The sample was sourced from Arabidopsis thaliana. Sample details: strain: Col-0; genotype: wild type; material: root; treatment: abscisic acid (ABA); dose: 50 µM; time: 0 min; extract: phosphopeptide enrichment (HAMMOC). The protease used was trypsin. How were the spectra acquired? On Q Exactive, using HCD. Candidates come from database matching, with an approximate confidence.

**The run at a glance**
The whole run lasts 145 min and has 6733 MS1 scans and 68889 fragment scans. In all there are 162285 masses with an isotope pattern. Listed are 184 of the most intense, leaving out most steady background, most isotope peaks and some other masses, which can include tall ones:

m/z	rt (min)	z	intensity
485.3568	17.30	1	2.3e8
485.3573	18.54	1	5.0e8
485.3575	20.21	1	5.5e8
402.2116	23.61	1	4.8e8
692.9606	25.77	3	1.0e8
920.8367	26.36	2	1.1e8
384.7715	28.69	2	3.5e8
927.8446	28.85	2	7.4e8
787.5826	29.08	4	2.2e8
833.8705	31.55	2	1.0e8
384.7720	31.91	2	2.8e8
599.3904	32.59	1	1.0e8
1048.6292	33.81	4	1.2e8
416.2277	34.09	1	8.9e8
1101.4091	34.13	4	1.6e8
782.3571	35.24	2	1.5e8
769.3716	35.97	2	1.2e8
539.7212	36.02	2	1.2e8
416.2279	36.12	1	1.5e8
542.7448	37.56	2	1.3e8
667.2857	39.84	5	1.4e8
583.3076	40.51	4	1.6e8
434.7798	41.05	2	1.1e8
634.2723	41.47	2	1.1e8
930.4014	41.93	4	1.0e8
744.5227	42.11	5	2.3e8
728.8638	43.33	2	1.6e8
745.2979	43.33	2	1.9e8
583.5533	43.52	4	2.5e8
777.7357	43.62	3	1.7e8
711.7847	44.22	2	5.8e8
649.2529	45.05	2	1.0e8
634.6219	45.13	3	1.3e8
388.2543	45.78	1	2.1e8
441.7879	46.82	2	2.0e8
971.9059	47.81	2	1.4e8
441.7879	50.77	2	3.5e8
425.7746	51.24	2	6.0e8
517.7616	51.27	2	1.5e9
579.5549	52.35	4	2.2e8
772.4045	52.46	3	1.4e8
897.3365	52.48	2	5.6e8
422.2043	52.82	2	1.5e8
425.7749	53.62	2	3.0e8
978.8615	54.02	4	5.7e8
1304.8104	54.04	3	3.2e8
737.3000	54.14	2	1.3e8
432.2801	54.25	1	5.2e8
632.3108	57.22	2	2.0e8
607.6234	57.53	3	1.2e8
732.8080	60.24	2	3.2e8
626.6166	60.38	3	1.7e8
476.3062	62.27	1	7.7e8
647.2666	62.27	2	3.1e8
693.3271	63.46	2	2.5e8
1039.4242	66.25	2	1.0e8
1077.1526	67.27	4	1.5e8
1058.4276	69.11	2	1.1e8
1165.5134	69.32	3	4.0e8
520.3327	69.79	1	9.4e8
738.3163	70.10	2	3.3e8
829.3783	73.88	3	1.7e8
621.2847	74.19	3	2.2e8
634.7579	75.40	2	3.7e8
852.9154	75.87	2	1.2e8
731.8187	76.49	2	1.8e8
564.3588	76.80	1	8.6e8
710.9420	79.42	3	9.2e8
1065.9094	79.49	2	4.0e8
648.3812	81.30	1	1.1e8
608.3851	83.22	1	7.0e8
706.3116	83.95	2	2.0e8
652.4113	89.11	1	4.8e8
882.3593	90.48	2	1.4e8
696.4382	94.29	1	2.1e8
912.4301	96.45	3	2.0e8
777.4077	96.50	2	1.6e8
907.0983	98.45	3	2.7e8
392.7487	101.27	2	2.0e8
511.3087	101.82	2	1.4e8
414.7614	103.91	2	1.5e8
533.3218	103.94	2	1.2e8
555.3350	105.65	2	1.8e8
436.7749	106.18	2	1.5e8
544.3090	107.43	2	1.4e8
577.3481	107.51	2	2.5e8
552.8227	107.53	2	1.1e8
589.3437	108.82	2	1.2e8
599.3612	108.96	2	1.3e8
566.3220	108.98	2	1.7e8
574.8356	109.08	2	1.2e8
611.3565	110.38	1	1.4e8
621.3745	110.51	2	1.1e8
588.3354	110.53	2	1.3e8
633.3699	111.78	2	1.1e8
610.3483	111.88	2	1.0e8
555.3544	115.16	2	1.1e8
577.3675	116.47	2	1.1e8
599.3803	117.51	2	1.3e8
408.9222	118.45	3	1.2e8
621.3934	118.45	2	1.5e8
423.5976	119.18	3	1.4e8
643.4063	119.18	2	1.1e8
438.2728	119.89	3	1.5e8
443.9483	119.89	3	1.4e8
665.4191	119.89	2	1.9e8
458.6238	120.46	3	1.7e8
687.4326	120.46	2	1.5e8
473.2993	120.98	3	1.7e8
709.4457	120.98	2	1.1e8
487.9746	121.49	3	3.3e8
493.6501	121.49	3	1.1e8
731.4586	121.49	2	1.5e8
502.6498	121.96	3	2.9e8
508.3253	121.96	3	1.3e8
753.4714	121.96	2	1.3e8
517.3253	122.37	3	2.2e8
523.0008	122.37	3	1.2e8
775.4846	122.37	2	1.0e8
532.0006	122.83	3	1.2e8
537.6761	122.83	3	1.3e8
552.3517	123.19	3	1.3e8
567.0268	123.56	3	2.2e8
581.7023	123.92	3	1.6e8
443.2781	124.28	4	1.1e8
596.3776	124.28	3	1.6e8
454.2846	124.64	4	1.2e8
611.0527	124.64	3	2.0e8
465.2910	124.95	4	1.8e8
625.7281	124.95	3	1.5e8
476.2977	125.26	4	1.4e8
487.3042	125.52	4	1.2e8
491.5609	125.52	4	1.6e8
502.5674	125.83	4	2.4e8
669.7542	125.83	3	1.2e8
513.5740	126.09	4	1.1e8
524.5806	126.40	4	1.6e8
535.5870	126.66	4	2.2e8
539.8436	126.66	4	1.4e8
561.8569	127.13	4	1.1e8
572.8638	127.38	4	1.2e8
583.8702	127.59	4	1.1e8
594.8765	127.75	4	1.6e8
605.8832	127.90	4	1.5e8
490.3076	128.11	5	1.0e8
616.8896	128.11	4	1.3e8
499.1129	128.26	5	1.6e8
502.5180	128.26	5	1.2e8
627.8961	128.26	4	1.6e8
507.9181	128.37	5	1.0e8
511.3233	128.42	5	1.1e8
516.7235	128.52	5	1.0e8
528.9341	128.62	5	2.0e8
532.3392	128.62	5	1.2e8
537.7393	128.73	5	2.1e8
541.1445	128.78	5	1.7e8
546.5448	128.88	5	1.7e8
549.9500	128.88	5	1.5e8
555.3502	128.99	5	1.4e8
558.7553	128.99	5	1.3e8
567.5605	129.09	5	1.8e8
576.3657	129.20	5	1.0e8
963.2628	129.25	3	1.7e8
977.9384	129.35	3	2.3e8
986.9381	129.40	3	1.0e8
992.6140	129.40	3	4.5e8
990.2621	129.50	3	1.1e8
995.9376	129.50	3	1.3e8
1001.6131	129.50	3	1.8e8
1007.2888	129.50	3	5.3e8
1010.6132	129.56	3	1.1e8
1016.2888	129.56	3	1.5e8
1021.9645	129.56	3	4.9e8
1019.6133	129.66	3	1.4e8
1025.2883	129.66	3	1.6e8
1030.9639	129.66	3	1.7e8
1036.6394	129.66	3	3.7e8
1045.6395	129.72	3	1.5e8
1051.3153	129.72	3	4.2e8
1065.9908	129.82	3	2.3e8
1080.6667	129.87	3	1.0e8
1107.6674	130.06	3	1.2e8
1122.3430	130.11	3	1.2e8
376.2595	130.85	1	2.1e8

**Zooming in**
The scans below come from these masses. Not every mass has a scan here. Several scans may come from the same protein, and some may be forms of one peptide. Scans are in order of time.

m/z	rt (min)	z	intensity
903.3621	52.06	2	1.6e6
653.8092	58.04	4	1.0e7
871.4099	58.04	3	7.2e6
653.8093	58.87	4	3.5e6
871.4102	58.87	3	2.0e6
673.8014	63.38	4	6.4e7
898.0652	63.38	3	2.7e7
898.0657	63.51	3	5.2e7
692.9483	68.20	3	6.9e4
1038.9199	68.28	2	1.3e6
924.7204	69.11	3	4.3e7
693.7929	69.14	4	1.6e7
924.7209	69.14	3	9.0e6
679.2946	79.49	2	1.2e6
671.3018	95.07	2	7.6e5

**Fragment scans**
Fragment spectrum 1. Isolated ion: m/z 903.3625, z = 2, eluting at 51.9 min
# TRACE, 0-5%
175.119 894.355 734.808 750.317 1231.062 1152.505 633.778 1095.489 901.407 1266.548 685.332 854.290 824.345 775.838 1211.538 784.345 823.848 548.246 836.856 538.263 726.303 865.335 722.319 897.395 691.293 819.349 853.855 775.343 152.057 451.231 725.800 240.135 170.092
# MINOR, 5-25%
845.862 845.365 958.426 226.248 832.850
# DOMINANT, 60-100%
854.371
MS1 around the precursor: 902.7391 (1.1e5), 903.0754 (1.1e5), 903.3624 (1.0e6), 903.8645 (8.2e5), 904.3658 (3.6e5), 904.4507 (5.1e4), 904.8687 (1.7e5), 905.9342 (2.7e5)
Fragment annotation: 175.119 is y1 | 240.135 is b3-H3PO4 | 451.231 is y3 | 538.263 is y4 | 548.246 is y9 2+ | 633.778 is y11 2+ | 685.332 is y5 | 691.293 is y12 2+ | 725.800 is y13-H2O 2+ | 726.303 is y13-NH3 2+ | 734.808 is y13 2+ | 750.317 is b8-H3PO4 | 775.343 is y14-H2O 2+ | 775.838 is y14-NH3 2+ | 784.345 is y14 2+ | 854.371 is parent-H3PO4 2+ | 894.355 is parent-H2O 2+ | 901.407 is y7 | 958.426 is y8 | 1095.489 is y9 | 1152.505 is y10 | 1266.548 is y11
Best hit: AS[Phospho]VSDNGHGSEFSFER
Probability correct: 80%
Lower-ranked matches: ASVS[Phospho]DNGHGSEFSFER [20%]

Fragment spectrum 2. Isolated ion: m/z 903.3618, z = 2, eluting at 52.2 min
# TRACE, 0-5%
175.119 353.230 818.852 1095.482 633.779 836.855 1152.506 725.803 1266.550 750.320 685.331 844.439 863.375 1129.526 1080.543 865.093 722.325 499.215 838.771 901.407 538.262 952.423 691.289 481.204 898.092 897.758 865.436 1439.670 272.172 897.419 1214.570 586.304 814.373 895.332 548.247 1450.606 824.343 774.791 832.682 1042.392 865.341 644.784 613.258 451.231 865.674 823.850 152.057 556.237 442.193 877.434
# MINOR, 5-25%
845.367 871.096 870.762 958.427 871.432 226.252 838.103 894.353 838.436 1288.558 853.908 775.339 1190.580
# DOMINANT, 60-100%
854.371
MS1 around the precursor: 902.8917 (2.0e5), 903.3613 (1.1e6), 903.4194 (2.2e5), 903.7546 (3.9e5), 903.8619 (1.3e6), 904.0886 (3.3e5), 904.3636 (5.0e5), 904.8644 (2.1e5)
Fragment annotation: 175.119 is y1 | 442.193 is b5-H3PO4 | 451.231 is y3 | 538.262 is y4 | 548.247 is y9 2+ | 556.237 is b6-H3PO4 | 613.258 is b7-H3PO4 | 633.779 is y11 2+ | 685.331 is y5 | 691.289 is y12 2+ | 725.803 is y13-H3PO4 2+ | 750.320 is b8-H3PO4 | 774.791 is y13 2+ | 775.339 is y14-H3PO4 2+ | 814.373 is y6 | 818.852 is y15-H3PO4 2+ | 854.371 is parent-H3PO4 2+ | 894.353 is parent-H2O 2+ | 901.407 is y7 | 958.427 is y8 | 1095.482 is y9 | 1152.506 is y10 | 1266.550 is y11 | 1450.606 is y13-H3PO4
Best hit: ASVS[Phospho]DNGHGSEFSFER
Probability correct: 99%

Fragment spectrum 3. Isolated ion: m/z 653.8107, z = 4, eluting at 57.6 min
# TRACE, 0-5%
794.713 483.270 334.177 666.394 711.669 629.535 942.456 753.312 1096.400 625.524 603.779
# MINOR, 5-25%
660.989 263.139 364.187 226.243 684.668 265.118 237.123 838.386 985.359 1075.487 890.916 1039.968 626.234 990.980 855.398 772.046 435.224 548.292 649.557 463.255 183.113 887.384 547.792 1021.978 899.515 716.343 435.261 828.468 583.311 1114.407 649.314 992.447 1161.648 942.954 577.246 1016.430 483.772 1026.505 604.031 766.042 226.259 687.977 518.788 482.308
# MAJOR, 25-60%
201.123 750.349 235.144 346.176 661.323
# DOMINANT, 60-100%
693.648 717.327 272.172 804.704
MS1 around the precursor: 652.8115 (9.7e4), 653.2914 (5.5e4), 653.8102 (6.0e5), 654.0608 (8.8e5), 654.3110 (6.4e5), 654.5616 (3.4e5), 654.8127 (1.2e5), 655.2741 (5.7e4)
Fragment annotation: 183.113 is b2-H2O | 201.123 is b2 | 235.144 is int(YV-CO) | 237.123 is int(TY-CO) | 263.139 is int(YV) | 265.118 is int(TY) | 272.172 is y2 | 334.177 is int(YVA) | 346.176 is b3-H2O | 364.187 is b3 | 435.224 is int(TYVA) | 435.261 is a4 | 463.255 is b4 | 577.246 is y11-H3PO4 2+ | 603.779 is y22 4+ | 604.031 is y22 4+ iso1 | 626.234 is y11 2+ | 649.557 is parent-NH3 4+ | 693.648 is y19 3+ | 717.327 is y20 3+ | 750.349 is y21 3+ | 804.704 is y22 3+ | 838.386 is y23 3+ | 887.384 is y9-H3PO4 | 985.359 is y9 | 990.980 is y19-H3PO4 2+ | 1016.430 is y10-H3PO4 | 1026.505 is y20-H3PO4 2+ | 1039.968 is y19 2+ | 1075.487 is y20 2+ | 1096.400 is y10-H2O | 1114.407 is y10
Best hit: VTYVAPPRPPSPVHEGSEEGSS[Phospho]PR
Probability correct: 75%
Lower-ranked matches: VTYVAPPRPPSPVHEGSEEGS[Phospho]SPR [15%]

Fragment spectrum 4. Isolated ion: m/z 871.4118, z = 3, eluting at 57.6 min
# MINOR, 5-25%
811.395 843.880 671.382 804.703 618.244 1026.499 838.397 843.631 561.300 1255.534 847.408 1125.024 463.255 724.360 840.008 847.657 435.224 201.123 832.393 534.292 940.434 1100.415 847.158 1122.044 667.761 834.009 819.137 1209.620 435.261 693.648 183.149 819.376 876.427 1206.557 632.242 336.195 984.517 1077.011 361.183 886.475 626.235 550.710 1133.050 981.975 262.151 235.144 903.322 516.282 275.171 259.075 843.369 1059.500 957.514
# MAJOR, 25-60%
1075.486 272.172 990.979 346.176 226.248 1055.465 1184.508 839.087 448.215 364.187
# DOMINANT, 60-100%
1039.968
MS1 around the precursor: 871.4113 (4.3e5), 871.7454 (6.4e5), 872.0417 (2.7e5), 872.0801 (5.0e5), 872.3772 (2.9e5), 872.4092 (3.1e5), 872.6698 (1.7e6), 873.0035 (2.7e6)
Fragment annotation: 201.123 is b2 | 272.172 is y2 | 336.195 is a3 | 346.176 is b3-H2O | 364.187 is b3 | 435.224 is int(TYVA) | 435.261 is a4 | 463.255 is b4 | 516.282 is b5-H2O | 534.292 is b5 | 626.235 is y11 2+ | 804.703 is y22 3+ | 990.979 is y19-H3PO4 2+ | 1026.499 is y20-H3PO4 2+ | 1039.968 is y19 2+ | 1075.486 is y20 2+ | 1122.044 is b22-H3PO4 2+ | 1125.024 is y21 2+ | 1206.557 is y22 2+
Best hit: VTYVAPPRPPSPVHEGSEEGSS[Phospho]PR
Probability correct: 85%
Lower-ranked matches: VTYVAPPRPPSPVHEGSEEGS[Phospho]SPR [5%]

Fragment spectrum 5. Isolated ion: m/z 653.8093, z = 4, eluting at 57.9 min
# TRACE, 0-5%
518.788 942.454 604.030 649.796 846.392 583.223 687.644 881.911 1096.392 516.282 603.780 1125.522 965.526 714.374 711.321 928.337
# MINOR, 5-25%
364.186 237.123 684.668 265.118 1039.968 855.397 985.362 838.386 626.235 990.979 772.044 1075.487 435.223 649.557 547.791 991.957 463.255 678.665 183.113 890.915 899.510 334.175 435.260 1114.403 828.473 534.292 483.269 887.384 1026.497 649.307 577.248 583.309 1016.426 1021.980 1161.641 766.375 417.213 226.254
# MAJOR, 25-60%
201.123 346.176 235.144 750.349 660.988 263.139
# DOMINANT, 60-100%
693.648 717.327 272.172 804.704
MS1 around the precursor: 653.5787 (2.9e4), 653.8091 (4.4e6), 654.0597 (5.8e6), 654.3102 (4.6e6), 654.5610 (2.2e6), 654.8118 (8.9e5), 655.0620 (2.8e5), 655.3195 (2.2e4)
The same neutral mass as scan 4, in a different charge state and at about the same time. Recurring here: that scan's b3, b4, b5, y2, y11 2+, y19 2+, y20 2+ and y22 3+.
Fragment annotation: 183.113 is b2-H2O | 201.123 is b2 | 235.144 is int(YV-CO) | 237.123 is int(TY-CO) | 263.139 is int(YV) | 265.118 is int(TY) | 272.172 is y2 | 334.175 is int(YVA) | 346.176 is b3-H2O | 364.186 is b3 | 435.223 is int(TYVA) | 435.260 is a4 | 463.255 is b4 | 516.282 is b5-H2O | 534.292 is b5 | 577.248 is y11-H3PO4 2+ | 583.223 is y5 | 603.780 is y22 4+ | 604.030 is y22 4+ iso1 | 626.235 is y11 2+ | 649.307 is parent-H2O 4+ | 649.557 is parent-NH3 4+ | 693.648 is y19 3+ | 717.327 is y20 3+ | 750.349 is y21 3+ | 804.704 is y22 3+ | 838.386 is y23 3+ | 887.384 is y9-H3PO4 | 928.337 is y8 | 985.362 is y9 | 990.979 is y19-H3PO4 2+ | 1016.426 is y10-H3PO4 | 1026.497 is y20-H3PO4 2+ | 1039.968 is y19 2+ | 1075.487 is y20 2+ | 1096.392 is y10-H2O | 1114.403 is y10
Best hit: VTYVAPPRPPSPVHEGSEEGSS[Phospho]PR
Probability correct: 80%
Lower-ranked matches: VTYVAPPRPPSPVHEGSEEGS[Phospho]SPR [10%]

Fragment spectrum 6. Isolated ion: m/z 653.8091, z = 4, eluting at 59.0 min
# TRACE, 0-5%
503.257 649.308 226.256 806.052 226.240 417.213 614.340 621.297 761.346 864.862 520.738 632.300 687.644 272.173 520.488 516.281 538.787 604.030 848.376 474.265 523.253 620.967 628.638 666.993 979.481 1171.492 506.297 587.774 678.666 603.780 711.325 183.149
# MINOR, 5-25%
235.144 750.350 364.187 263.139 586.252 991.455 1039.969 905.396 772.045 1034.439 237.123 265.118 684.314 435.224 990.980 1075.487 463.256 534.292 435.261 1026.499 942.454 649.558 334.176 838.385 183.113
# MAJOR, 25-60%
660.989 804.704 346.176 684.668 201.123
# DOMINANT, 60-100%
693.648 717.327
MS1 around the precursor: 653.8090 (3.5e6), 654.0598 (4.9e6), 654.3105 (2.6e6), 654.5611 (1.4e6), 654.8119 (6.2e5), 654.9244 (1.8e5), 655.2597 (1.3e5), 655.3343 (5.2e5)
The same neutral mass as scan 4, in a different charge state. A modification may sit on another residue here, which would move the fragments between the two sites. Recurring here: scan 4's b2, b3, b4, b5, y2, y19 2+, y20 2+ and y22 3+.
Fragment annotation: 183.113 is b2-H2O | 201.123 is b2 | 235.144 is int(YV-CO) | 237.123 is int(TY-CO) | 263.139 is int(YV) | 265.118 is int(TY) | 272.173 is y2 | 334.176 is int(YVA) | 346.176 is b3-H2O | 364.187 is b3 | 435.224 is int(TYVA) | 435.261 is a4 | 463.256 is b4 | 503.257 is y5 | 506.297 is a5 | 516.281 is b5-H2O | 534.292 is b5 | 586.252 is y11 2+ | 603.780 is y22 4+ | 604.030 is y22 4+ iso1 | 632.300 is y6 | 649.308 is parent-H2O 4+ | 649.558 is parent-NH3 4+ | 684.314 is y13 2+ | 693.648 is y19 3+ | 717.327 is y20 3+ | 750.350 is y21 3+ | 761.346 is y7 | 804.704 is y22 3+ | 838.385 is y23 3+ | 848.376 is y8 | 864.862 is y16 2+ | 905.396 is y9 | 942.454 is y18-H3PO4 2+ | 1026.499 is y20-H3PO4 2+ | 1034.439 is y10 | 1039.969 is y19 2+ | 1075.487 is y20 2+ | 1171.492 is y11
Best hit: VTYVAPPRPPS[Phospho]PVHEGSEEGSSPR
Probability correct: 99%

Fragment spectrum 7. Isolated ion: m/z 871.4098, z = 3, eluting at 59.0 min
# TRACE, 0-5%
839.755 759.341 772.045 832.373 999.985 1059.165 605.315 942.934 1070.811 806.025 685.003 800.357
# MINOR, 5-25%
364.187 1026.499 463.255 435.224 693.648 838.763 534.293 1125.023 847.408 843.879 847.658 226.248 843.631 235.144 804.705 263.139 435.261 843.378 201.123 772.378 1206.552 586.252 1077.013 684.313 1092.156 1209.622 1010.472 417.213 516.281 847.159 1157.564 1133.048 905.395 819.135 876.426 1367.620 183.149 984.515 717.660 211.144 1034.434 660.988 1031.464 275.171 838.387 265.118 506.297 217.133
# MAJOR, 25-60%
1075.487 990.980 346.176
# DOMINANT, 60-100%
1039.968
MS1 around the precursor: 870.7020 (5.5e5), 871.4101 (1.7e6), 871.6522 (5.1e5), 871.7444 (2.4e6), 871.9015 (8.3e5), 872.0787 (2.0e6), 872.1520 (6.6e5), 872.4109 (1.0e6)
The same neutral mass as scan 6, in a different charge state and at about the same time. Shared peaks include that scan's y9, y10, y11 2+, y13 2+, y19 2+, y20 2+, y22 3+ and y23 3+.
Fragment annotation: 201.123 is b2 | 235.144 is int(YV-CO) | 263.139 is int(YV) | 265.118 is int(TY) | 346.176 is b3-H2O | 364.187 is b3 | 435.224 is int(TYVA) | 435.261 is a4 | 463.255 is b4 | 506.297 is a5 | 516.281 is b5-H2O | 534.293 is b5 | 586.252 is y11 2+ | 684.313 is y13 2+ | 804.705 is y22 3+ | 838.387 is y23 3+ | 905.395 is y9 | 1026.499 is y20-H3PO4 2+ | 1031.464 is y19-NH3 2+ | 1034.434 is y10 | 1039.968 is y19 2+ | 1075.487 is y20 2+ | 1125.023 is y21 2+ | 1157.564 is y22-H3PO4 2+ | 1206.552 is y22 2+ | 1367.620 is y13
Best hit: VTYVAPPRPPS[Phospho]PVHEGSEEGSSPR
Probability correct: 90%

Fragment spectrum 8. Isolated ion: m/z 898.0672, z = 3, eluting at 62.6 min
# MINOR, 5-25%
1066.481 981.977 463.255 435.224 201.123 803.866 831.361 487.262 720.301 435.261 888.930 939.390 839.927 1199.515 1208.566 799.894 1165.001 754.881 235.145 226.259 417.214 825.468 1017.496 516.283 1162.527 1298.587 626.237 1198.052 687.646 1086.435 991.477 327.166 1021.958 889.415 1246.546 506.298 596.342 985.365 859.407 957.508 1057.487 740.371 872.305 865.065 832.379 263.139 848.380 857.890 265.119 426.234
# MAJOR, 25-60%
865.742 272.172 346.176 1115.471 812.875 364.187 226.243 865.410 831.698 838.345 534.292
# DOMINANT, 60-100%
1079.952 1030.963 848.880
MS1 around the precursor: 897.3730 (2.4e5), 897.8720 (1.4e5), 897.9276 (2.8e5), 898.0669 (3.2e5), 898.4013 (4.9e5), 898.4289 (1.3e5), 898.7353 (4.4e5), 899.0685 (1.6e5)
Compared with scan 4, this peptide measures about 79.97 Da heavier. Recurring here: that scan's b2, b3, b4, b5, y2 and y11 2+. Moved by the same mass, divided by the ion's charge: that scan's y19 2+ to 1079.952, y20 2+ to 1115.471, y21 2+ to 1165.001, y22 2+ to 1246.546, y22 3+ to 831.361.
Fragment annotation: 201.123 is b2 | 235.145 is int(YV-CO) | 263.139 is int(YV) | 265.119 is int(TY) | 272.172 is y2 | 346.176 is b3-H2O | 364.187 is b3 | 435.224 is int(TYVA) | 435.261 is a4 | 463.255 is b4 | 506.298 is a5 | 516.283 is b5-H2O | 534.292 is b5 | 626.237 is y11 2+ | 831.361 is y22 3+ | 831.698 is y22 3+ iso1 | 865.410 is parent-H3PO4 3+ | 865.742 is parent-H3PO4 3+ iso1 | 985.365 is y9 | 1030.963 is y19-H3PO4 2+ | 1066.481 is y20-H3PO4 2+ | 1079.952 is y19 2+ | 1115.471 is y20 2+ | 1165.001 is y21 2+ | 1246.546 is y22 2+
Best hit: VTYVAPPRPPS[Phospho]PVHEGSEEGSS[Phospho]PR
Probability correct: 75%
Lower-ranked matches: VTYVAPPRPPS[Phospho]PVHEGSEEGS[Phospho]SPR [5%]

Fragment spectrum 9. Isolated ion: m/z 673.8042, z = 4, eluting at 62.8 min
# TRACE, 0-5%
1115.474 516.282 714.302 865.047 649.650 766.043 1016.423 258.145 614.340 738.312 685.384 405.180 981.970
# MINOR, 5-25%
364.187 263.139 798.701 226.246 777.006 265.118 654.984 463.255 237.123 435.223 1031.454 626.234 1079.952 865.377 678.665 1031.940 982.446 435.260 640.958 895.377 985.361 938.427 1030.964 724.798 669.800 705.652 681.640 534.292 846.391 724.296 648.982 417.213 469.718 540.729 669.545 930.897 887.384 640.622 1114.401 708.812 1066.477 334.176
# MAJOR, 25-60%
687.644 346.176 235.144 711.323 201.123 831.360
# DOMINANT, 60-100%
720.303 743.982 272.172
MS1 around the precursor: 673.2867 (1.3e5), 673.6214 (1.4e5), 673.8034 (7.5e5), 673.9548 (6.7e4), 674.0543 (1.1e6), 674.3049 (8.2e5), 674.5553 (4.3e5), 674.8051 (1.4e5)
Against scan 4, this peptide measures about 79.97 Da heavier. Recurring here: that scan's b2, b3, b4, b5, y2 and y11 2+. Shifted by that mass, divided by the ion's charge: that scan's y19 2+ to 1079.952, y20 2+ to 1115.474, y22 3+ to 831.360.
Fragment annotation: 201.123 is b2 | 235.144 is int(YV-CO) | 237.123 is int(TY-CO) | 263.139 is int(YV) | 265.118 is int(TY) | 272.172 is y2 | 334.176 is int(YVA) | 346.176 is b3-H2O | 364.187 is b3 | 435.223 is int(TYVA) | 435.260 is a4 | 463.255 is b4 | 516.282 is b5-H2O | 534.292 is b5 | 626.234 is y11 2+ | 669.545 is parent-NH3 4+ | 669.800 is parent-NH3 4+ iso1 | 720.303 is y19 3+ | 724.296 is y13 2+ | 724.798 is y13 2+ iso1 | 743.982 is y20 3+ | 777.006 is y21 3+ | 831.360 is y22 3+ | 865.047 is y23 3+ | 865.377 is y23 3+ iso1 | 887.384 is y9-H3PO4 | 982.446 is b18-NH3 2+ | 985.361 is y9 | 1016.423 is y10-H3PO4 | 1030.964 is y19-H3PO4 2+ | 1066.477 is y20-H3PO4 2+ | 1079.952 is y19 2+ | 1114.401 is y10 | 1115.474 is y20 2+
Best hit: VTYVAPPRPPS[Phospho]PVHEGSEEGSS[Phospho]PR
Probability correct: 70%
Lower-ranked matches: VTYVAPPRPPS[Phospho]PVHEGSEEGS[Phospho]SPR [15%]

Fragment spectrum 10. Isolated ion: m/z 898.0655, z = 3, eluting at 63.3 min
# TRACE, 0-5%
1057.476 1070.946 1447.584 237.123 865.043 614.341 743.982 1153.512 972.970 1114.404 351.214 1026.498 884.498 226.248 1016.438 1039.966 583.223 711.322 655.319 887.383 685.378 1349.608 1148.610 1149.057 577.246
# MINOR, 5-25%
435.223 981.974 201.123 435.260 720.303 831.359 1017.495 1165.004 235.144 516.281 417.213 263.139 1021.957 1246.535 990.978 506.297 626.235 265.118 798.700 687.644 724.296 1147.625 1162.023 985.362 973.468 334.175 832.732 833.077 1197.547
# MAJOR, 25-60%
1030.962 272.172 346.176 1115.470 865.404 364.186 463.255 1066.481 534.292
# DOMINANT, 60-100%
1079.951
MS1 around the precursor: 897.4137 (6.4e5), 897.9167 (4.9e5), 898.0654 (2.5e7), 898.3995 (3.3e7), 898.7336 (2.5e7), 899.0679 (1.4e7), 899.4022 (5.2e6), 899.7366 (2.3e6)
Relative to scan 4, the neutral mass is about 79.96 Da heavier. Recurring here: scan 4's b2, b3, b4, b5, y2 and y11 2+. Moved by the same mass, divided by the ion's charge: that scan's y19 2+ to 1079.951, y20 2+ to 1115.470, y21 2+ to 1165.004, y22 2+ to 1246.535, y22 3+ to 831.359.
Fragment annotation: 201.123 is b2 | 235.144 is int(YV-CO) | 237.123 is int(TY-CO) | 263.139 is int(YV) | 265.118 is int(TY) | 272.172 is y2 | 334.175 is int(YVA) | 346.176 is b3-H2O | 351.214 is int(PPR) | 364.186 is b3 | 435.223 is int(TYVA) | 435.260 is a4 | 463.255 is b4 | 506.297 is a5 | 516.281 is b5-H2O | 534.292 is b5 | 577.246 is y11-H3PO4 2+ | 583.223 is y5 | 626.235 is y11 2+ | 724.296 is y13 2+ | 831.359 is y22 3+ | 865.043 is y23 3+ | 865.404 is parent-H3PO4 3+ | 884.498 is b8 | 887.383 is y9-H3PO4 | 985.362 is y9 | 1030.962 is y19-H3PO4 2+ | 1066.481 is y20-H3PO4 2+ | 1070.946 is y19-H2O 2+ | 1079.951 is y19 2+ | 1114.404 is y10 | 1115.470 is y20 2+ | 1147.625 is b11-H3PO4 | 1162.023 is b22-H3PO4 2+ | 1165.004 is y21 2+ | 1197.547 is y22-H3PO4 2+ | 1246.535 is y22 2+ | 1349.608 is y13-H3PO4 | 1447.584 is y13
Best hit: VTYVAPPRPPS[Phospho]PVHEGSEEGSS[Phospho]PR
Probability correct: 95%

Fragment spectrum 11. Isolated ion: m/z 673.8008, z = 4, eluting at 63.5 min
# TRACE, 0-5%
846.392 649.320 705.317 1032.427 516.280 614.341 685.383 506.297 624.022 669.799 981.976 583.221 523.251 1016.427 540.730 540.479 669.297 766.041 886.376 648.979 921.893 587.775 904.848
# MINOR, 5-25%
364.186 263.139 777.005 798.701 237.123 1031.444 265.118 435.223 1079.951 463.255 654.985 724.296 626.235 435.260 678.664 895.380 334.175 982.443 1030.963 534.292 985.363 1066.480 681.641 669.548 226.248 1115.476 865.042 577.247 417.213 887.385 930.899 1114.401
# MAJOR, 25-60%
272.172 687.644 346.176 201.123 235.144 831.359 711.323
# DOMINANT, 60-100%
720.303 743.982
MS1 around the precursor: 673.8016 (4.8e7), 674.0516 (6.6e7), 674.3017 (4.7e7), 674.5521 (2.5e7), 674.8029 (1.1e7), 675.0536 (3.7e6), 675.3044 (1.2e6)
The same neutral mass as scan 10, at another charge and at about the same time. Recurring here: that scan's y9, y10, y11 2+, y13 2+, y19 2+, y20 2+, y22 3+ and y23 3+.
Fragment annotation: 201.123 is b2 | 235.144 is int(YV-CO) | 237.123 is int(TY-CO) | 263.139 is int(YV) | 265.118 is int(TY) | 272.172 is y2 | 334.175 is int(YVA) | 346.176 is b3-H2O | 364.186 is b3 | 435.223 is int(TYVA) | 435.260 is a4 | 463.255 is b4 | 506.297 is a5 | 516.280 is b5-H2O | 534.292 is b5 | 577.247 is y11-H3PO4 2+ | 583.221 is y5 | 626.235 is y11 2+ | 669.297 is parent-H2O 4+ | 669.548 is parent-NH3 4+ | 669.799 is parent-NH3 4+ iso1 | 720.303 is y19 3+ | 724.296 is y13 2+ | 743.982 is y20 3+ | 777.005 is y21 3+ | 831.359 is y22 3+ | 865.042 is y23 3+ | 887.385 is y9-H3PO4 | 904.848 is y16 2+ | 982.443 is b18-NH3 2+ | 985.363 is y9 | 1016.427 is y10-H3PO4 | 1030.963 is y19-H3PO4 2+ | 1066.480 is y20-H3PO4 2+ | 1079.951 is y19 2+ | 1114.401 is y10 | 1115.476 is y20 2+
Best hit: VTYVAPPRPPS[Phospho]PVHEGSEEGSS[Phospho]PR
Probability correct: 90%
Lower-ranked matches: VTYVAPPRPPS[Phospho]PVHEGSEEGS[Phospho]SPR [10%]

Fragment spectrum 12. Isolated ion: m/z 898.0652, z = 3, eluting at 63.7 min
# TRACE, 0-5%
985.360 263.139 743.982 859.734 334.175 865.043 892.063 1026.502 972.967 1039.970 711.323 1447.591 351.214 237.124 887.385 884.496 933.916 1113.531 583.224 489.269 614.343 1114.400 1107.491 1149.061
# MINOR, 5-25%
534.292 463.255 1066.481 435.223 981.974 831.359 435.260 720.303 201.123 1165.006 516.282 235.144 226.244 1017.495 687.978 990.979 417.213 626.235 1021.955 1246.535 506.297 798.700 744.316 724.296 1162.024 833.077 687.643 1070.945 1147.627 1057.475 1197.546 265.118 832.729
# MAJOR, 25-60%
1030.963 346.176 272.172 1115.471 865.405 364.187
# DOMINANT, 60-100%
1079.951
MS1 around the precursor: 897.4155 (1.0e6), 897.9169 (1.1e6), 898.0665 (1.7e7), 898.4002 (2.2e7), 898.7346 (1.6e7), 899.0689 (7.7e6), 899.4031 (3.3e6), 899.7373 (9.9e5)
Same neutral mass as scan 11, in a different charge state and at about the same time. Recurring here: scan 11's y9, y10, y11 2+, y13 2+, y19 2+, y20 2+, y22 3+ and y23 3+.
Fragment annotation: 201.123 is b2 | 235.144 is int(YV-CO) | 237.124 is int(TY-CO) | 263.139 is int(YV) | 265.118 is int(TY) | 272.172 is y2 | 334.175 is int(YVA) | 346.176 is b3-H2O | 351.214 is int(PPR) | 364.187 is b3 | 435.223 is int(TYVA) | 435.260 is a4 | 463.255 is b4 | 506.297 is a5 | 516.282 is b5-H2O | 534.292 is b5 | 583.224 is y5 | 626.235 is y11 2+ | 724.296 is y13 2+ | 831.359 is y22 3+ | 865.043 is y23 3+ | 865.405 is parent-H3PO4 3+ | 884.496 is b8 | 887.385 is y9-H3PO4 | 892.063 is parent-H2O 3+ | 933.916 is y17-H3PO4 2+ | 985.360 is y9 | 1030.963 is y19-H3PO4 2+ | 1066.481 is y20-H3PO4 2+ | 1070.945 is y19-H2O 2+ | 1079.951 is y19 2+ | 1114.400 is y10 | 1115.471 is y20 2+ | 1147.627 is b11-H3PO4 | 1162.024 is b22-H3PO4 2+ | 1165.006 is y21 2+ | 1197.546 is y22-H3PO4 2+ | 1246.535 is y22 2+ | 1447.591 is y13
Best hit: VTYVAPPRPPS[Phospho]PVHEGSEEGSS[Phospho]PR
Probability correct: 95%

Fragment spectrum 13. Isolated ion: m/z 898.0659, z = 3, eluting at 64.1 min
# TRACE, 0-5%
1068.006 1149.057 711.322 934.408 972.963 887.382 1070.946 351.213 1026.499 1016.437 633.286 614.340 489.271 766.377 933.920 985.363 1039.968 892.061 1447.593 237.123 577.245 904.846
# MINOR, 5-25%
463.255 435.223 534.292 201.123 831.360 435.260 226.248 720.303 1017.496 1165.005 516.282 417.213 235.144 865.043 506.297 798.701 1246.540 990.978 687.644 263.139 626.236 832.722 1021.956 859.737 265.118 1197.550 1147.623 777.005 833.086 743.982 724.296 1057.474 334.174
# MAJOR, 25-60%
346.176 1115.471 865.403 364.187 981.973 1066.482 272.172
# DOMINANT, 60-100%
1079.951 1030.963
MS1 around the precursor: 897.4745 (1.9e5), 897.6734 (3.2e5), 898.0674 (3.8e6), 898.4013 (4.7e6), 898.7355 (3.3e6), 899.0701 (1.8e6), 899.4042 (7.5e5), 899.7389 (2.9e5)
Same precursor as scan 10. The peaks in common include that scan's y13, y13 2+, y19 2+, y20 2+, y21 2+, y22 2+, y22 3+ and y23 3+.
Fragment annotation: 201.123 is b2 | 235.144 is int(YV-CO) | 237.123 is int(TY-CO) | 263.139 is int(YV) | 265.118 is int(TY) | 272.172 is y2 | 334.174 is int(YVA) | 346.176 is b3-H2O | 351.213 is int(PPR) | 364.187 is b3 | 435.223 is int(TYVA) | 435.260 is a4 | 463.255 is b4 | 506.297 is a5 | 516.282 is b5-H2O | 534.292 is b5 | 577.245 is y11-H3PO4 2+ | 626.236 is y11 2+ | 724.296 is y13 2+ | 777.005 is y21 3+ | 831.360 is y22 3+ | 865.043 is y23 3+ | 865.403 is parent-H3PO4 3+ | 887.382 is y9-H3PO4 | 892.061 is parent-H2O 3+ | 904.846 is y16 2+ | 985.363 is y9 | 1016.437 is y10-H3PO4 | 1030.963 is y19-H3PO4 2+ | 1066.482 is y20-H3PO4 2+ | 1070.946 is y19-H2O 2+ | 1079.951 is y19 2+ | 1115.471 is y20 2+ | 1147.623 is b11-H3PO4 | 1165.005 is y21 2+ | 1197.550 is y22-H3PO4 2+ | 1246.540 is y22 2+ | 1447.593 is y13
Best hit: VTYVAPPRPPS[Phospho]PVHEGSEEGSS[Phospho]PR
Probability correct: 85%
Lower-ranked matches: VTYVAPPRPPS[Phospho]PVHEGSEEGS[Phospho]SPR [10%]

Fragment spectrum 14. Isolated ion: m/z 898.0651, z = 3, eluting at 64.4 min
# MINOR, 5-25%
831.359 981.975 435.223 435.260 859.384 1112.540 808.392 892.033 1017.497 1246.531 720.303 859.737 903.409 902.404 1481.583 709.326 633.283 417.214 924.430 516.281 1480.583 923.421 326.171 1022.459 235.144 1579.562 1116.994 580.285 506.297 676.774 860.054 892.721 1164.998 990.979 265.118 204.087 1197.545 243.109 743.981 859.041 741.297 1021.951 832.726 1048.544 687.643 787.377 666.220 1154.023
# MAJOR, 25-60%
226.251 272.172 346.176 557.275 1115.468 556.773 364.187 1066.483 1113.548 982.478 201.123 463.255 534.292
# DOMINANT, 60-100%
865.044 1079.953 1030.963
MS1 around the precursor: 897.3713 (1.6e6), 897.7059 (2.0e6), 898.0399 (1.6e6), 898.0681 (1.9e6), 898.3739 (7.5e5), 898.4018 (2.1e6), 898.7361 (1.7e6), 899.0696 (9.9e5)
The same precursor as scan 12. A modification may sit on another residue here, which would move the fragments between the two sites. Recurring here: scan 12's b5, y2, y19 2+, y20 2+, y21 2+, y22 2+, y22 3+ and y23 3+.
Fragment annotation: 201.123 is b2 | 265.118 is int(TY) | 272.172 is y2 | 346.176 is b3-H2O | 364.187 is b3 | 435.223 is int(TYVA) | 435.260 is a4 | 463.255 is b4 | 506.297 is a5 | 516.281 is b5-H2O | 534.292 is b5 | 666.220 is y11 2+ | 831.359 is y22 3+ | 865.044 is y23 3+ | 1030.963 is y19-H3PO4 2+ | 1066.483 is y20-H3PO4 2+ | 1079.953 is y19 2+ | 1115.468 is y20 2+ | 1164.998 is y21 2+ | 1197.545 is y22-H3PO4 2+ | 1246.531 is y22 2+
Best hit: VTYVAPPRPPSPVHEGS[Phospho]EEGSS[Phospho]PR
Probability correct: 50%
Lower-ranked matches: VTYVAPPRPPSPVHEGSEEGS[Phospho]S[Phospho]PR [30%]; VTYVAPPRPPSPVHEGS[Phospho]EEGS[Phospho]SPR [5%]

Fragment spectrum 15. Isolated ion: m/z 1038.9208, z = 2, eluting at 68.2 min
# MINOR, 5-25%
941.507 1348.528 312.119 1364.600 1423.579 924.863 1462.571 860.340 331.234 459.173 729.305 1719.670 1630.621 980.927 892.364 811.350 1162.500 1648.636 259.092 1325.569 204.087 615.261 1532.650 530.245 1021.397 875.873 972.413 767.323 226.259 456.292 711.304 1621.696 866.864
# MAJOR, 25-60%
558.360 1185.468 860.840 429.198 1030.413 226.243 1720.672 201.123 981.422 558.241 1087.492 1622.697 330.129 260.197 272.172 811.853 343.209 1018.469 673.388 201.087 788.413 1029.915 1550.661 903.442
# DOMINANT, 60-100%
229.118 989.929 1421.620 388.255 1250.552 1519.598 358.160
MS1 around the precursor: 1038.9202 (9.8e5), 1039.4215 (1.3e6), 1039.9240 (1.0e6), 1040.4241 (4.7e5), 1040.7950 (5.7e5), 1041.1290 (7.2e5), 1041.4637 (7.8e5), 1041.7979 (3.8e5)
Fragment annotation: 201.087 is int(EA) | 201.123 is a2 | 229.118 is b2 | 259.092 is int(EE) | 260.197 is y2 | 312.119 is int(EEA-H2O) | 330.129 is int(EEA) | 331.234 is y3 | 358.160 is b3 | 388.255 is y4 | 429.198 is b4 | 459.173 is int(EEAE) | 530.245 is a5 | 558.241 is b5 | 558.360 is y6 | 615.261 is b6 | 673.388 is y7 | 729.305 is b7 | 788.413 is y8 | 811.350 is y16-H3PO4 2+ | 860.340 is y16 2+ | 875.873 is y17-H3PO4 2+ | 892.364 is b8 | 903.442 is y9 | 924.863 is y17 2+ | 989.929 is parent-H3PO4 2+ | 1018.469 is y10 | 1029.915 is parent-H2O 2+ | 1030.413 is parent-NH3 2+ | 1087.492 is y11-H3PO4 | 1185.468 is y11 | 1250.552 is y12-H3PO4 | 1348.528 is y12 | 1364.600 is y13-H3PO4 | 1421.620 is y14-H3PO4 | 1462.571 is y13 | 1519.598 is y14 | 1550.661 is y15-H3PO4 | 1621.696 is y16-H3PO4 | 1630.621 is y15-H2O | 1648.636 is y15 | 1719.670 is y16
Best hit: VEEAEGNYS[Phospho]DDDDGLGALK
Probability correct: 99%

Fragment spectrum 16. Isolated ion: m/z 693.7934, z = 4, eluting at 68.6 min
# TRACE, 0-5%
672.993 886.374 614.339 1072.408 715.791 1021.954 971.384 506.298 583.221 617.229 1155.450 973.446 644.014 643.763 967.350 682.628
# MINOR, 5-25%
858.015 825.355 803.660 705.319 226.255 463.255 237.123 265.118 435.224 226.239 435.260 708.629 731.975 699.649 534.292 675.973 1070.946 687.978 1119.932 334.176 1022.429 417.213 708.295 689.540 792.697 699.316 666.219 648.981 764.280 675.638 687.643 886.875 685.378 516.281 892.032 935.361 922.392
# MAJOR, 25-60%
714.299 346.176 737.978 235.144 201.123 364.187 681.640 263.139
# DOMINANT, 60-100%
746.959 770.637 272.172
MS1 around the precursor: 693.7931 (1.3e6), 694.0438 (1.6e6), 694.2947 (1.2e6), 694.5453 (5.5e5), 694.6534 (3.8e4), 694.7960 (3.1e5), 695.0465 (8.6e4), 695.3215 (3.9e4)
Relative to scan 13, the neutral mass is about 79.97 Da heavier. Shared peaks include that scan's b2, b3, b4, b5 and y2. Shifted by that mass, divided by the ion's charge: that scan's y11 2+ to 666.219, y13 2+ to 764.280, y19 2+ to 1119.932, y20 2+ to 1155.450, y21 3+ to 803.660.
Fragment annotation: 201.123 is b2 | 235.144 is int(YV-CO) | 237.123 is int(TY-CO) | 263.139 is int(YV) | 265.118 is int(TY) | 272.172 is y2 | 334.176 is int(YVA) | 346.176 is b3-H2O | 364.187 is b3 | 435.224 is int(TYVA) | 435.260 is a4 | 463.255 is b4 | 506.298 is a5 | 516.281 is b5-H2O | 534.292 is b5 | 583.221 is y5 | 617.229 is y11-H3PO4 2+ | 643.763 is y22 4+ | 644.014 is y22 4+ iso1 | 666.219 is y11 2+ | 689.540 is parent-NH3 4+ | 746.959 is y19 3+ | 764.280 is y13 2+ | 770.637 is y20 3+ | 803.660 is y21 3+ | 858.015 is y22 3+ | 967.350 is y9-H3PO4 | 1022.429 is b18-NH3 2+ | 1070.946 is y19-H3PO4 2+ | 1119.932 is y19 2+ | 1155.450 is y20 2+
Best hit: VTYVAPPRPPS[Phospho]PVHEGS[Phospho]EEGSS[Phospho]PR
Probability correct: 70%
Lower-ranked matches: VTYVAPPRPPS[Phospho]PVHEGS[Phospho]EEGS[Phospho]SPR [10%]; VTYVAPPRPPS[Phospho]PVHEGSEEGS[Phospho]S[Phospho]PR [10%]

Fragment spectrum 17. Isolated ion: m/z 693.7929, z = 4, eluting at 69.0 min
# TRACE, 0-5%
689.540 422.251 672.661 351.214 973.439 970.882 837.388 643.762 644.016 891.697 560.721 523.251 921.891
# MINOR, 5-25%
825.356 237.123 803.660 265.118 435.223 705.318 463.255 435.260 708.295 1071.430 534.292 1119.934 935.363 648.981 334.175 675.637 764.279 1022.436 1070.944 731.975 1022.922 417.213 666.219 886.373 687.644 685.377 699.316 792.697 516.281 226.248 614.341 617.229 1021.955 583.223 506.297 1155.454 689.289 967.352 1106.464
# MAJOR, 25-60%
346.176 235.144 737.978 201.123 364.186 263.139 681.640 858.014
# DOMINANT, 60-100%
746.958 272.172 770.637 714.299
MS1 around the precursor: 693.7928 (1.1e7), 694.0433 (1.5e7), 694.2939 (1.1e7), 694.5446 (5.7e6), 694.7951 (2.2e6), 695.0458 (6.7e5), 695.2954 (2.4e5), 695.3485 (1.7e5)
Relative to scan 13, the neutral mass is about 79.97 Da heavier. Recurring here: that scan's b2, b3, b4, b5 and y2. Moved by the same mass, divided by the ion's charge: that scan's y11 2+ to 666.219, y13 2+ to 764.279, y19 2+ to 1119.934, y20 2+ to 1155.454, y21 3+ to 803.660.
Fragment annotation: 201.123 is b2 | 235.144 is int(YV-CO) | 237.123 is int(TY-CO) | 263.139 is int(YV) | 265.118 is int(TY) | 272.172 is y2 | 334.175 is int(YVA) | 346.176 is b3-H2O | 351.214 is int(PPR) | 364.186 is b3 | 422.251 is int(APPR) | 435.223 is int(TYVA) | 435.260 is a4 | 463.255 is b4 | 506.297 is a5 | 516.281 is b5-H2O | 534.292 is b5 | 583.223 is y5 | 617.229 is y11-H3PO4 2+ | 643.762 is y22 4+ | 644.016 is y22 4+ iso1 | 666.219 is y11 2+ | 689.289 is parent-H2O 4+ | 689.540 is parent-NH3 4+ | 746.958 is y19 3+ | 764.279 is y13 2+ | 770.637 is y20 3+ | 803.660 is y21 3+ | 858.014 is y22 3+ | 891.697 is y23 3+ | 967.352 is y9-H3PO4 | 1022.436 is b18-NH3 2+ | 1070.944 is y19-H3PO4 2+ | 1106.464 is y20-H3PO4 2+ | 1119.934 is y19 2+ | 1155.454 is y20 2+
Best hit: VTYVAPPRPPS[Phospho]PVHEGS[Phospho]EEGSS[Phospho]PR
Probability correct: 70%
Lower-ranked matches: VTYVAPPRPPS[Phospho]PVHEGS[Phospho]EEGS[Phospho]SPR [10%]; VTYVAPPRPPS[Phospho]PVHEGSEEGS[Phospho]S[Phospho]PR [5%]

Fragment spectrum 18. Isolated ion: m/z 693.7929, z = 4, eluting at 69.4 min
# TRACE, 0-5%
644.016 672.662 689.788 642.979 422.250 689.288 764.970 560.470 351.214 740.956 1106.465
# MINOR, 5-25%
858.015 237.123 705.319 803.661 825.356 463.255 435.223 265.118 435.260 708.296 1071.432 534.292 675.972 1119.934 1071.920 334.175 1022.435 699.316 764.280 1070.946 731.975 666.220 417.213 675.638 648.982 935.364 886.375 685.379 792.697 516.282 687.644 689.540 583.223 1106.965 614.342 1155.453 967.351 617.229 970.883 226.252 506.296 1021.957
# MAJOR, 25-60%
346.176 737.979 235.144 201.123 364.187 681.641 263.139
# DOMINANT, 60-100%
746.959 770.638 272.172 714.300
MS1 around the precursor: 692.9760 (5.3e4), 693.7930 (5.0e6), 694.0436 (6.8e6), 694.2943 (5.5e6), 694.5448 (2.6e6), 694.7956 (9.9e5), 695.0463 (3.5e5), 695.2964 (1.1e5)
Relative to scan 13, the neutral mass is about 79.97 Da heavier. Recurring here: scan 13's b2, b3, b4, b5 and y2. Moved by the same mass, divided by the ion's charge: that scan's y11 2+ to 666.220, y13 2+ to 764.280, y19 2+ to 1119.934, y20 2+ to 1155.453, y21 3+ to 803.661.
Fragment annotation: 201.123 is b2 | 235.144 is int(YV-CO) | 237.123 is int(TY-CO) | 263.139 is int(YV) | 265.118 is int(TY) | 272.172 is y2 | 334.175 is int(YVA) | 346.176 is b3-H2O | 351.214 is int(PPR) | 364.187 is b3 | 422.250 is int(APPR) | 435.223 is int(TYVA) | 435.260 is a4 | 463.255 is b4 | 506.296 is a5 | 516.282 is b5-H2O | 534.292 is b5 | 583.223 is y5 | 617.229 is y11-H3PO4 2+ | 666.220 is y11 2+ | 689.288 is parent-H2O 4+ | 689.540 is parent-NH3 4+ | 689.788 is parent-NH3 4+ iso1 | 746.959 is y19 3+ | 764.280 is y13 2+ | 770.638 is y20 3+ | 803.661 is y21 3+ | 858.015 is y22 3+ | 967.351 is y9-H3PO4 | 1022.435 is b18-NH3 2+ | 1070.946 is y19-H3PO4 2+ | 1106.465 is y20-H3PO4 2+ | 1106.965 is y20-H3PO4 2+ iso1 | 1119.934 is y19 2+ | 1155.453 is y20 2+
Best hit: VTYVAPPRPPS[Phospho]PVHEGS[Phospho]EEGSS[Phospho]PR
Probability correct: 70%
Lower-ranked matches: VTYVAPPRPPS[Phospho]PVHEGS[Phospho]EEGS[Phospho]SPR [10%]; VTYVAPPRPPS[Phospho]PVHEGSEEGS[Phospho]S[Phospho]PR [5%]

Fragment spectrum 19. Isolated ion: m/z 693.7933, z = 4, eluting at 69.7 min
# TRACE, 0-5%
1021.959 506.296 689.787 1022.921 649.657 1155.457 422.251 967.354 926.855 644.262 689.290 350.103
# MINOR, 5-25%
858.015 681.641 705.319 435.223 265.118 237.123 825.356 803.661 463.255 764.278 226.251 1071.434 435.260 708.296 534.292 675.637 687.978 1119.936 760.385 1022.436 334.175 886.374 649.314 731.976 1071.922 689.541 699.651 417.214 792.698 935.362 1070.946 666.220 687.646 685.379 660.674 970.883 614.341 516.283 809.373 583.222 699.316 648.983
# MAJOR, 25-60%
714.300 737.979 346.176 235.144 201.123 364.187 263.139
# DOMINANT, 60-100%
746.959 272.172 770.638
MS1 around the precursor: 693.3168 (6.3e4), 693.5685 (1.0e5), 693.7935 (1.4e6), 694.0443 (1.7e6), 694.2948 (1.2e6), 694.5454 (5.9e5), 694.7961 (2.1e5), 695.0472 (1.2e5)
Against scan 13, this peptide measures about 79.97 Da heavier. Recurring here: that scan's b2, b3, b4, b5 and y2. Shifted by that mass, divided by the ion's charge: that scan's y11 2+ to 666.220, y13 2+ to 764.278, y19 2+ to 1119.936, y20 2+ to 1155.457, y21 3+ to 803.661.
Fragment annotation: 201.123 is b2 | 235.144 is int(YV-CO) | 237.123 is int(TY-CO) | 263.139 is int(YV) | 265.118 is int(TY) | 272.172 is y2 | 334.175 is int(YVA) | 346.176 is b3-H2O | 364.187 is b3 | 422.251 is int(APPR) | 435.223 is int(TYVA) | 435.260 is a4 | 463.255 is b4 | 506.296 is a5 | 516.283 is b5-H2O | 534.292 is b5 | 583.222 is y5 | 666.220 is y11 2+ | 689.290 is parent-H2O 4+ | 689.541 is parent-NH3 4+ | 689.787 is parent-NH3 4+ iso1 | 746.959 is y19 3+ | 764.278 is y13 2+ | 770.638 is y20 3+ | 803.661 is y21 3+ | 858.015 is y22 3+ | 967.354 is y9-H3PO4 | 1022.436 is b18-NH3 2+ | 1070.946 is y19-H3PO4 2+ | 1119.936 is y19 2+ | 1155.457 is y20 2+
Best hit: VTYVAPPRPPS[Phospho]PVHEGS[Phospho]EEGSS[Phospho]PR
Probability correct: 70%
Lower-ranked matches: VTYVAPPRPPS[Phospho]PVHEGS[Phospho]EEGS[Phospho]SPR [10%]; VTYVAPPRPPS[Phospho]PVHEGSEEGS[Phospho]S[Phospho]PR [5%]

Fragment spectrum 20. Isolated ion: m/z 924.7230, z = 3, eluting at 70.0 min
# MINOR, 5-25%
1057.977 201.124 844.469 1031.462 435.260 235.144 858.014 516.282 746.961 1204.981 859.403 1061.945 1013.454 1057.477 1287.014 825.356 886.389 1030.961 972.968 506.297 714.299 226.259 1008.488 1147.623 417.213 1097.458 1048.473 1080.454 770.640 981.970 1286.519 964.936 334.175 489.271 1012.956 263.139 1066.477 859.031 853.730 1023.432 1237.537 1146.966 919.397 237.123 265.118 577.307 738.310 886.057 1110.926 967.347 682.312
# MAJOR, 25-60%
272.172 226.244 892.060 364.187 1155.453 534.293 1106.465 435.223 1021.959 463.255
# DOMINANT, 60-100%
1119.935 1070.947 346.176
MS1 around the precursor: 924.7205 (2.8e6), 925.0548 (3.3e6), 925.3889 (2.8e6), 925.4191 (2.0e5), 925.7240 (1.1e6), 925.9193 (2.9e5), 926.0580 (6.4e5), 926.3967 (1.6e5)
Relative to scan 13, this peptide measures about 79.97 Da heavier. Recurring here: scan 13's b2, b3, b4, b5 and y2. Shifted by that mass, divided by the ion's charge: that scan's y19 2+ to 1119.935, y20 2+ to 1155.453, y21 2+ to 1204.981, y22 2+ to 1286.519, y22 3+ to 858.014.
Fragment annotation: 201.124 is b2 | 235.144 is int(YV-CO) | 237.123 is int(TY-CO) | 263.139 is int(YV) | 265.118 is int(TY) | 272.172 is y2 | 334.175 is int(YVA) | 346.176 is b3-H2O | 364.187 is b3 | 435.223 is int(TYVA) | 435.260 is a4 | 463.255 is b4 | 506.297 is a5 | 516.282 is b5-H2O | 534.293 is b5 | 858.014 is y22 3+ | 892.060 is parent-H3PO4 3+ | 967.347 is y9-H3PO4 | 1070.947 is y19-H3PO4 2+ | 1106.465 is y20-H3PO4 2+ | 1110.926 is y19-H2O 2+ | 1119.935 is y19 2+ | 1147.623 is b11-H3PO4 | 1155.453 is y20 2+ | 1204.981 is y21 2+ | 1237.537 is y22-H3PO4 2+ | 1286.519 is y22 2+ | 1287.014 is y22 2+ iso1
Best hit: VTYVAPPRPPS[Phospho]PVHEGS[Phospho]EEGSS[Phospho]PR
Probability correct: 60%
Lower-ranked matches: VTYVAPPRPPS[Phospho]PVHEGSEEGS[Phospho]S[Phospho]PR [10%]; VTYVAPPRPPS[Phospho]PVHEGS[Phospho]EEGS[Phospho]SPR [5%]; VTYVAPPRPPSPVHEGS[Phospho]EEGS[Phospho]S[Phospho]PR [5%]

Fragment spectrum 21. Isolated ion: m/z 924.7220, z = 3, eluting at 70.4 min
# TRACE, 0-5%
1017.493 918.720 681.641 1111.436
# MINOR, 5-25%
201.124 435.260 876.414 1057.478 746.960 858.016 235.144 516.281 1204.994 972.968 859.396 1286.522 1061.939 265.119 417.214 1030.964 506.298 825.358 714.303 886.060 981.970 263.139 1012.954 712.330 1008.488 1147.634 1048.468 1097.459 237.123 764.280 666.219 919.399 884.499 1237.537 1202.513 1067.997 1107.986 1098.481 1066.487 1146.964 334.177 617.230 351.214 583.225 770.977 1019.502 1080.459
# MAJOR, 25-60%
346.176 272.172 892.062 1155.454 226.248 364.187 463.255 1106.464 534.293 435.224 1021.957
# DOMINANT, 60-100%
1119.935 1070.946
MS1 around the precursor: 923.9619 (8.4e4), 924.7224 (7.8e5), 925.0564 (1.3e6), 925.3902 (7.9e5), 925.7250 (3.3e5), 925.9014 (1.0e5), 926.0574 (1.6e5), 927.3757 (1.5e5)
Relative to scan 13, the neutral mass is about 79.97 Da heavier. Recurring here: that scan's b2, b3, b4, b5 and y2. Moved by the same mass, divided by the ion's charge: that scan's y11 2+ to 666.219, y13 2+ to 764.280, y19 2+ to 1119.935, y20 2+ to 1155.454, y21 2+ to 1204.994.
Fragment annotation: 201.124 is b2 | 235.144 is int(YV-CO) | 237.123 is int(TY-CO) | 263.139 is int(YV) | 265.119 is int(TY) | 272.172 is y2 | 334.177 is int(YVA) | 346.176 is b3-H2O | 351.214 is int(PPR) | 364.187 is b3 | 435.224 is int(TYVA) | 435.260 is a4 | 463.255 is b4 | 506.298 is a5 | 516.281 is b5-H2O | 534.293 is b5 | 583.225 is y5 | 617.230 is y11-H3PO4 2+ | 666.219 is y11 2+ | 764.280 is y13 2+ | 858.016 is y22 3+ | 884.499 is b8 | 892.062 is parent-H3PO4 3+ | 918.720 is parent-H2O 3+ | 1070.946 is y19-H3PO4 2+ | 1106.464 is y20-H3PO4 2+ | 1119.935 is y19 2+ | 1147.634 is b11-H3PO4 | 1155.454 is y20 2+ | 1204.994 is y21 2+ | 1237.537 is y22-H3PO4 2+ | 1286.522 is y22 2+
Best hit: VTYVAPPRPPS[Phospho]PVHEGS[Phospho]EEGSS[Phospho]PR
Probability correct: 75%
Lower-ranked matches: VTYVAPPRPPS[Phospho]PVHEGS[Phospho]EEGS[Phospho]SPR [5%]

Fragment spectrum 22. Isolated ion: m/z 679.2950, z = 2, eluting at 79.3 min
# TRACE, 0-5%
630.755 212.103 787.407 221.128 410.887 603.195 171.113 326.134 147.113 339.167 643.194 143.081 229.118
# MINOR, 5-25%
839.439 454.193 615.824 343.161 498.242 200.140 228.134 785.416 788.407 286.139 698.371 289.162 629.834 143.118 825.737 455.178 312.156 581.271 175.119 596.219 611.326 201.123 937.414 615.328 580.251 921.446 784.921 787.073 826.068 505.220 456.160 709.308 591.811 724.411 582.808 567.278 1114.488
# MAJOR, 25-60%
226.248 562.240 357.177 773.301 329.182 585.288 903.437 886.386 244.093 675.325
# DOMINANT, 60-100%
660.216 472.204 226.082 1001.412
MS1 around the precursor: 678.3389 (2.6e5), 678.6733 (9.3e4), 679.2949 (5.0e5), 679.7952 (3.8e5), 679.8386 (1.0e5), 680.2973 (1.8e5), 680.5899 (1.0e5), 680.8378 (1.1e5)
Fragment annotation: 143.118 is int(IG-CO) | 171.113 is int(IG) | 175.119 is y1 | 200.140 is int(NI-CO) | 201.123 is int(ID-CO) | 226.082 is b2-H2O | 228.134 is int(NI) | 229.118 is int(ID) | 244.093 is b2 | 289.162 is y2 | 329.182 is a3 | 339.167 is b3-H2O | 343.161 is int(NID) | 357.177 is b3 | 454.193 is b4-H2O | 455.178 is b4-NH3 | 456.160 is y3 | 472.204 is b4 | 505.220 is y4-H3PO4 | 562.240 is y5-H3PO4 | 567.278 is b5-H2O | 585.288 is b5 | 596.219 is y5-CH4SO | 603.195 is y4 | 643.194 is y5-NH3 | 660.216 is y5 | 675.325 is y6-H3PO4 | 698.371 is b6 | 773.301 is y6 | 788.407 is y7-H3PO4 | 886.386 is y7 | 903.437 is y8-H3PO4 | 937.414 is y8-CH4SO | 1001.412 is y8 | 1114.488 is y9
Best hit: [Acetyl]-SNIDLIGM[Oxidation]S[Phospho]NR
Probability correct: 99%

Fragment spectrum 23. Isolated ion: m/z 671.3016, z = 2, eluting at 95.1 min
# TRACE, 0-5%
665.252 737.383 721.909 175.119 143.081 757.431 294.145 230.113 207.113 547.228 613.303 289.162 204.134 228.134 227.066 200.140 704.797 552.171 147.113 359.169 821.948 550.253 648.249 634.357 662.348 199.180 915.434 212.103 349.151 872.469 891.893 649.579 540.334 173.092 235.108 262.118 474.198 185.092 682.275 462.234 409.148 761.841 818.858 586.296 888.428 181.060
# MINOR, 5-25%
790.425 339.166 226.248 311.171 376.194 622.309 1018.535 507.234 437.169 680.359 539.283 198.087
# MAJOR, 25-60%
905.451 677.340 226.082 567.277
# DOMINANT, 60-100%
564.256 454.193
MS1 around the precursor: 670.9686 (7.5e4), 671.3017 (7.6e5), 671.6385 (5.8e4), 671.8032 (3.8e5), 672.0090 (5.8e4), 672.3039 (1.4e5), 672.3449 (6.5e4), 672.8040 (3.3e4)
Fragment annotation: 175.119 is y1 | 200.140 is int(NI-CO) | 226.082 is b2-H3PO4 | 228.134 is int(NI) | 289.162 is y2 | 339.166 is b3-H3PO4 | 359.169 is y3-NH3 | 376.194 is y3 | 409.148 is a3 | 454.193 is b4-H3PO4 | 507.234 is y4 | 547.228 is y5-NH3 | 552.171 is b4 | 564.256 is y5 | 567.277 is b5-H3PO4 | 622.309 is parent-H3PO4 2+ | 665.252 is b5 | 677.340 is y6 | 680.359 is b6-H3PO4 | 737.383 is b7-H3PO4 | 790.425 is y7 | 888.428 is y8-NH3 | 905.451 is y8 | 1018.535 is y9
Best hit: [Acetyl]-S[Phospho]NIDLIGMSNR
Probability correct: 90%

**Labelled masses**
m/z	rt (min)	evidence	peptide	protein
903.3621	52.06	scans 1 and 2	ASVS[Phospho]DNGHGSEFSFER	PVA11
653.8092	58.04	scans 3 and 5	VTYVAPPRPPSPVHEGSEEGSS[Phospho]PR (site uncertain)	PVA11
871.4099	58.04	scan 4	VTYVAPPRPPSPVHEGSEEGSS[Phospho]PR (site uncertain)	PVA11
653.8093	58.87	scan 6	VTYVAPPRPPS[Phospho]PVHEGSEEGSSPR	PVA11
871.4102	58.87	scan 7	VTYVAPPRPPS[Phospho]PVHEGSEEGSSPR	PVA11
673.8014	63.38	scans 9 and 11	VTYVAPPRPPS[Phospho]PVHEGSEEGSS[Phospho]PR (site uncertain)	PVA11
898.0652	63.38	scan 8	VTYVAPPRPPS[Phospho]PVHEGSEEGSS[Phospho]PR (site uncertain)	PVA11
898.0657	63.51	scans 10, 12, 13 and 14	VTYVAPPRPPS[Phospho]PVHEGSEEGSS[Phospho]PR	PVA11
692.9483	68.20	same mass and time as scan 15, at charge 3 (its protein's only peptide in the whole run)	VEEAEGNYS[Phospho]DDDDGLGALK	ALY1 (rests on one peptide)
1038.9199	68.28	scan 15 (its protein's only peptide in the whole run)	VEEAEGNYS[Phospho]DDDDGLGALK	ALY1 (rests on one peptide)
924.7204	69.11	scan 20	VTYVAPPRPPS[Phospho]PVHEGS[Phospho]EEGSS[Phospho]PR (uncertain)	PVA11, if the peptide is right
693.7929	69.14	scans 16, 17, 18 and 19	VTYVAPPRPPS[Phospho]PVHEGS[Phospho]EEGSS[Phospho]PR (site uncertain)	PVA11
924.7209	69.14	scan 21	VTYVAPPRPPS[Phospho]PVHEGS[Phospho]EEGSS[Phospho]PR (uncertain)	PVA11, if the peptide is right
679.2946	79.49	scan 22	[Acetyl]-SNIDLIGM[Oxidation]S[Phospho]NR	PVA11
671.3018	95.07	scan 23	[Acetyl]-S[Phospho]NIDLIGMSNR	PVA11

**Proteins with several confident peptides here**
- Scans 1, 2, 3, 4, 5, 6, 7, 8, 9, 10, 11, 12, 13, 14, 16, 17, 18, 19, 22 and 23: 3 peptides of Vesicle-associated protein 1-1 (PVA11, Q8VZ95). These scans cover residues 2-12 and 139-178 of its 256 residues. Scans 20 and 21 may belong here too.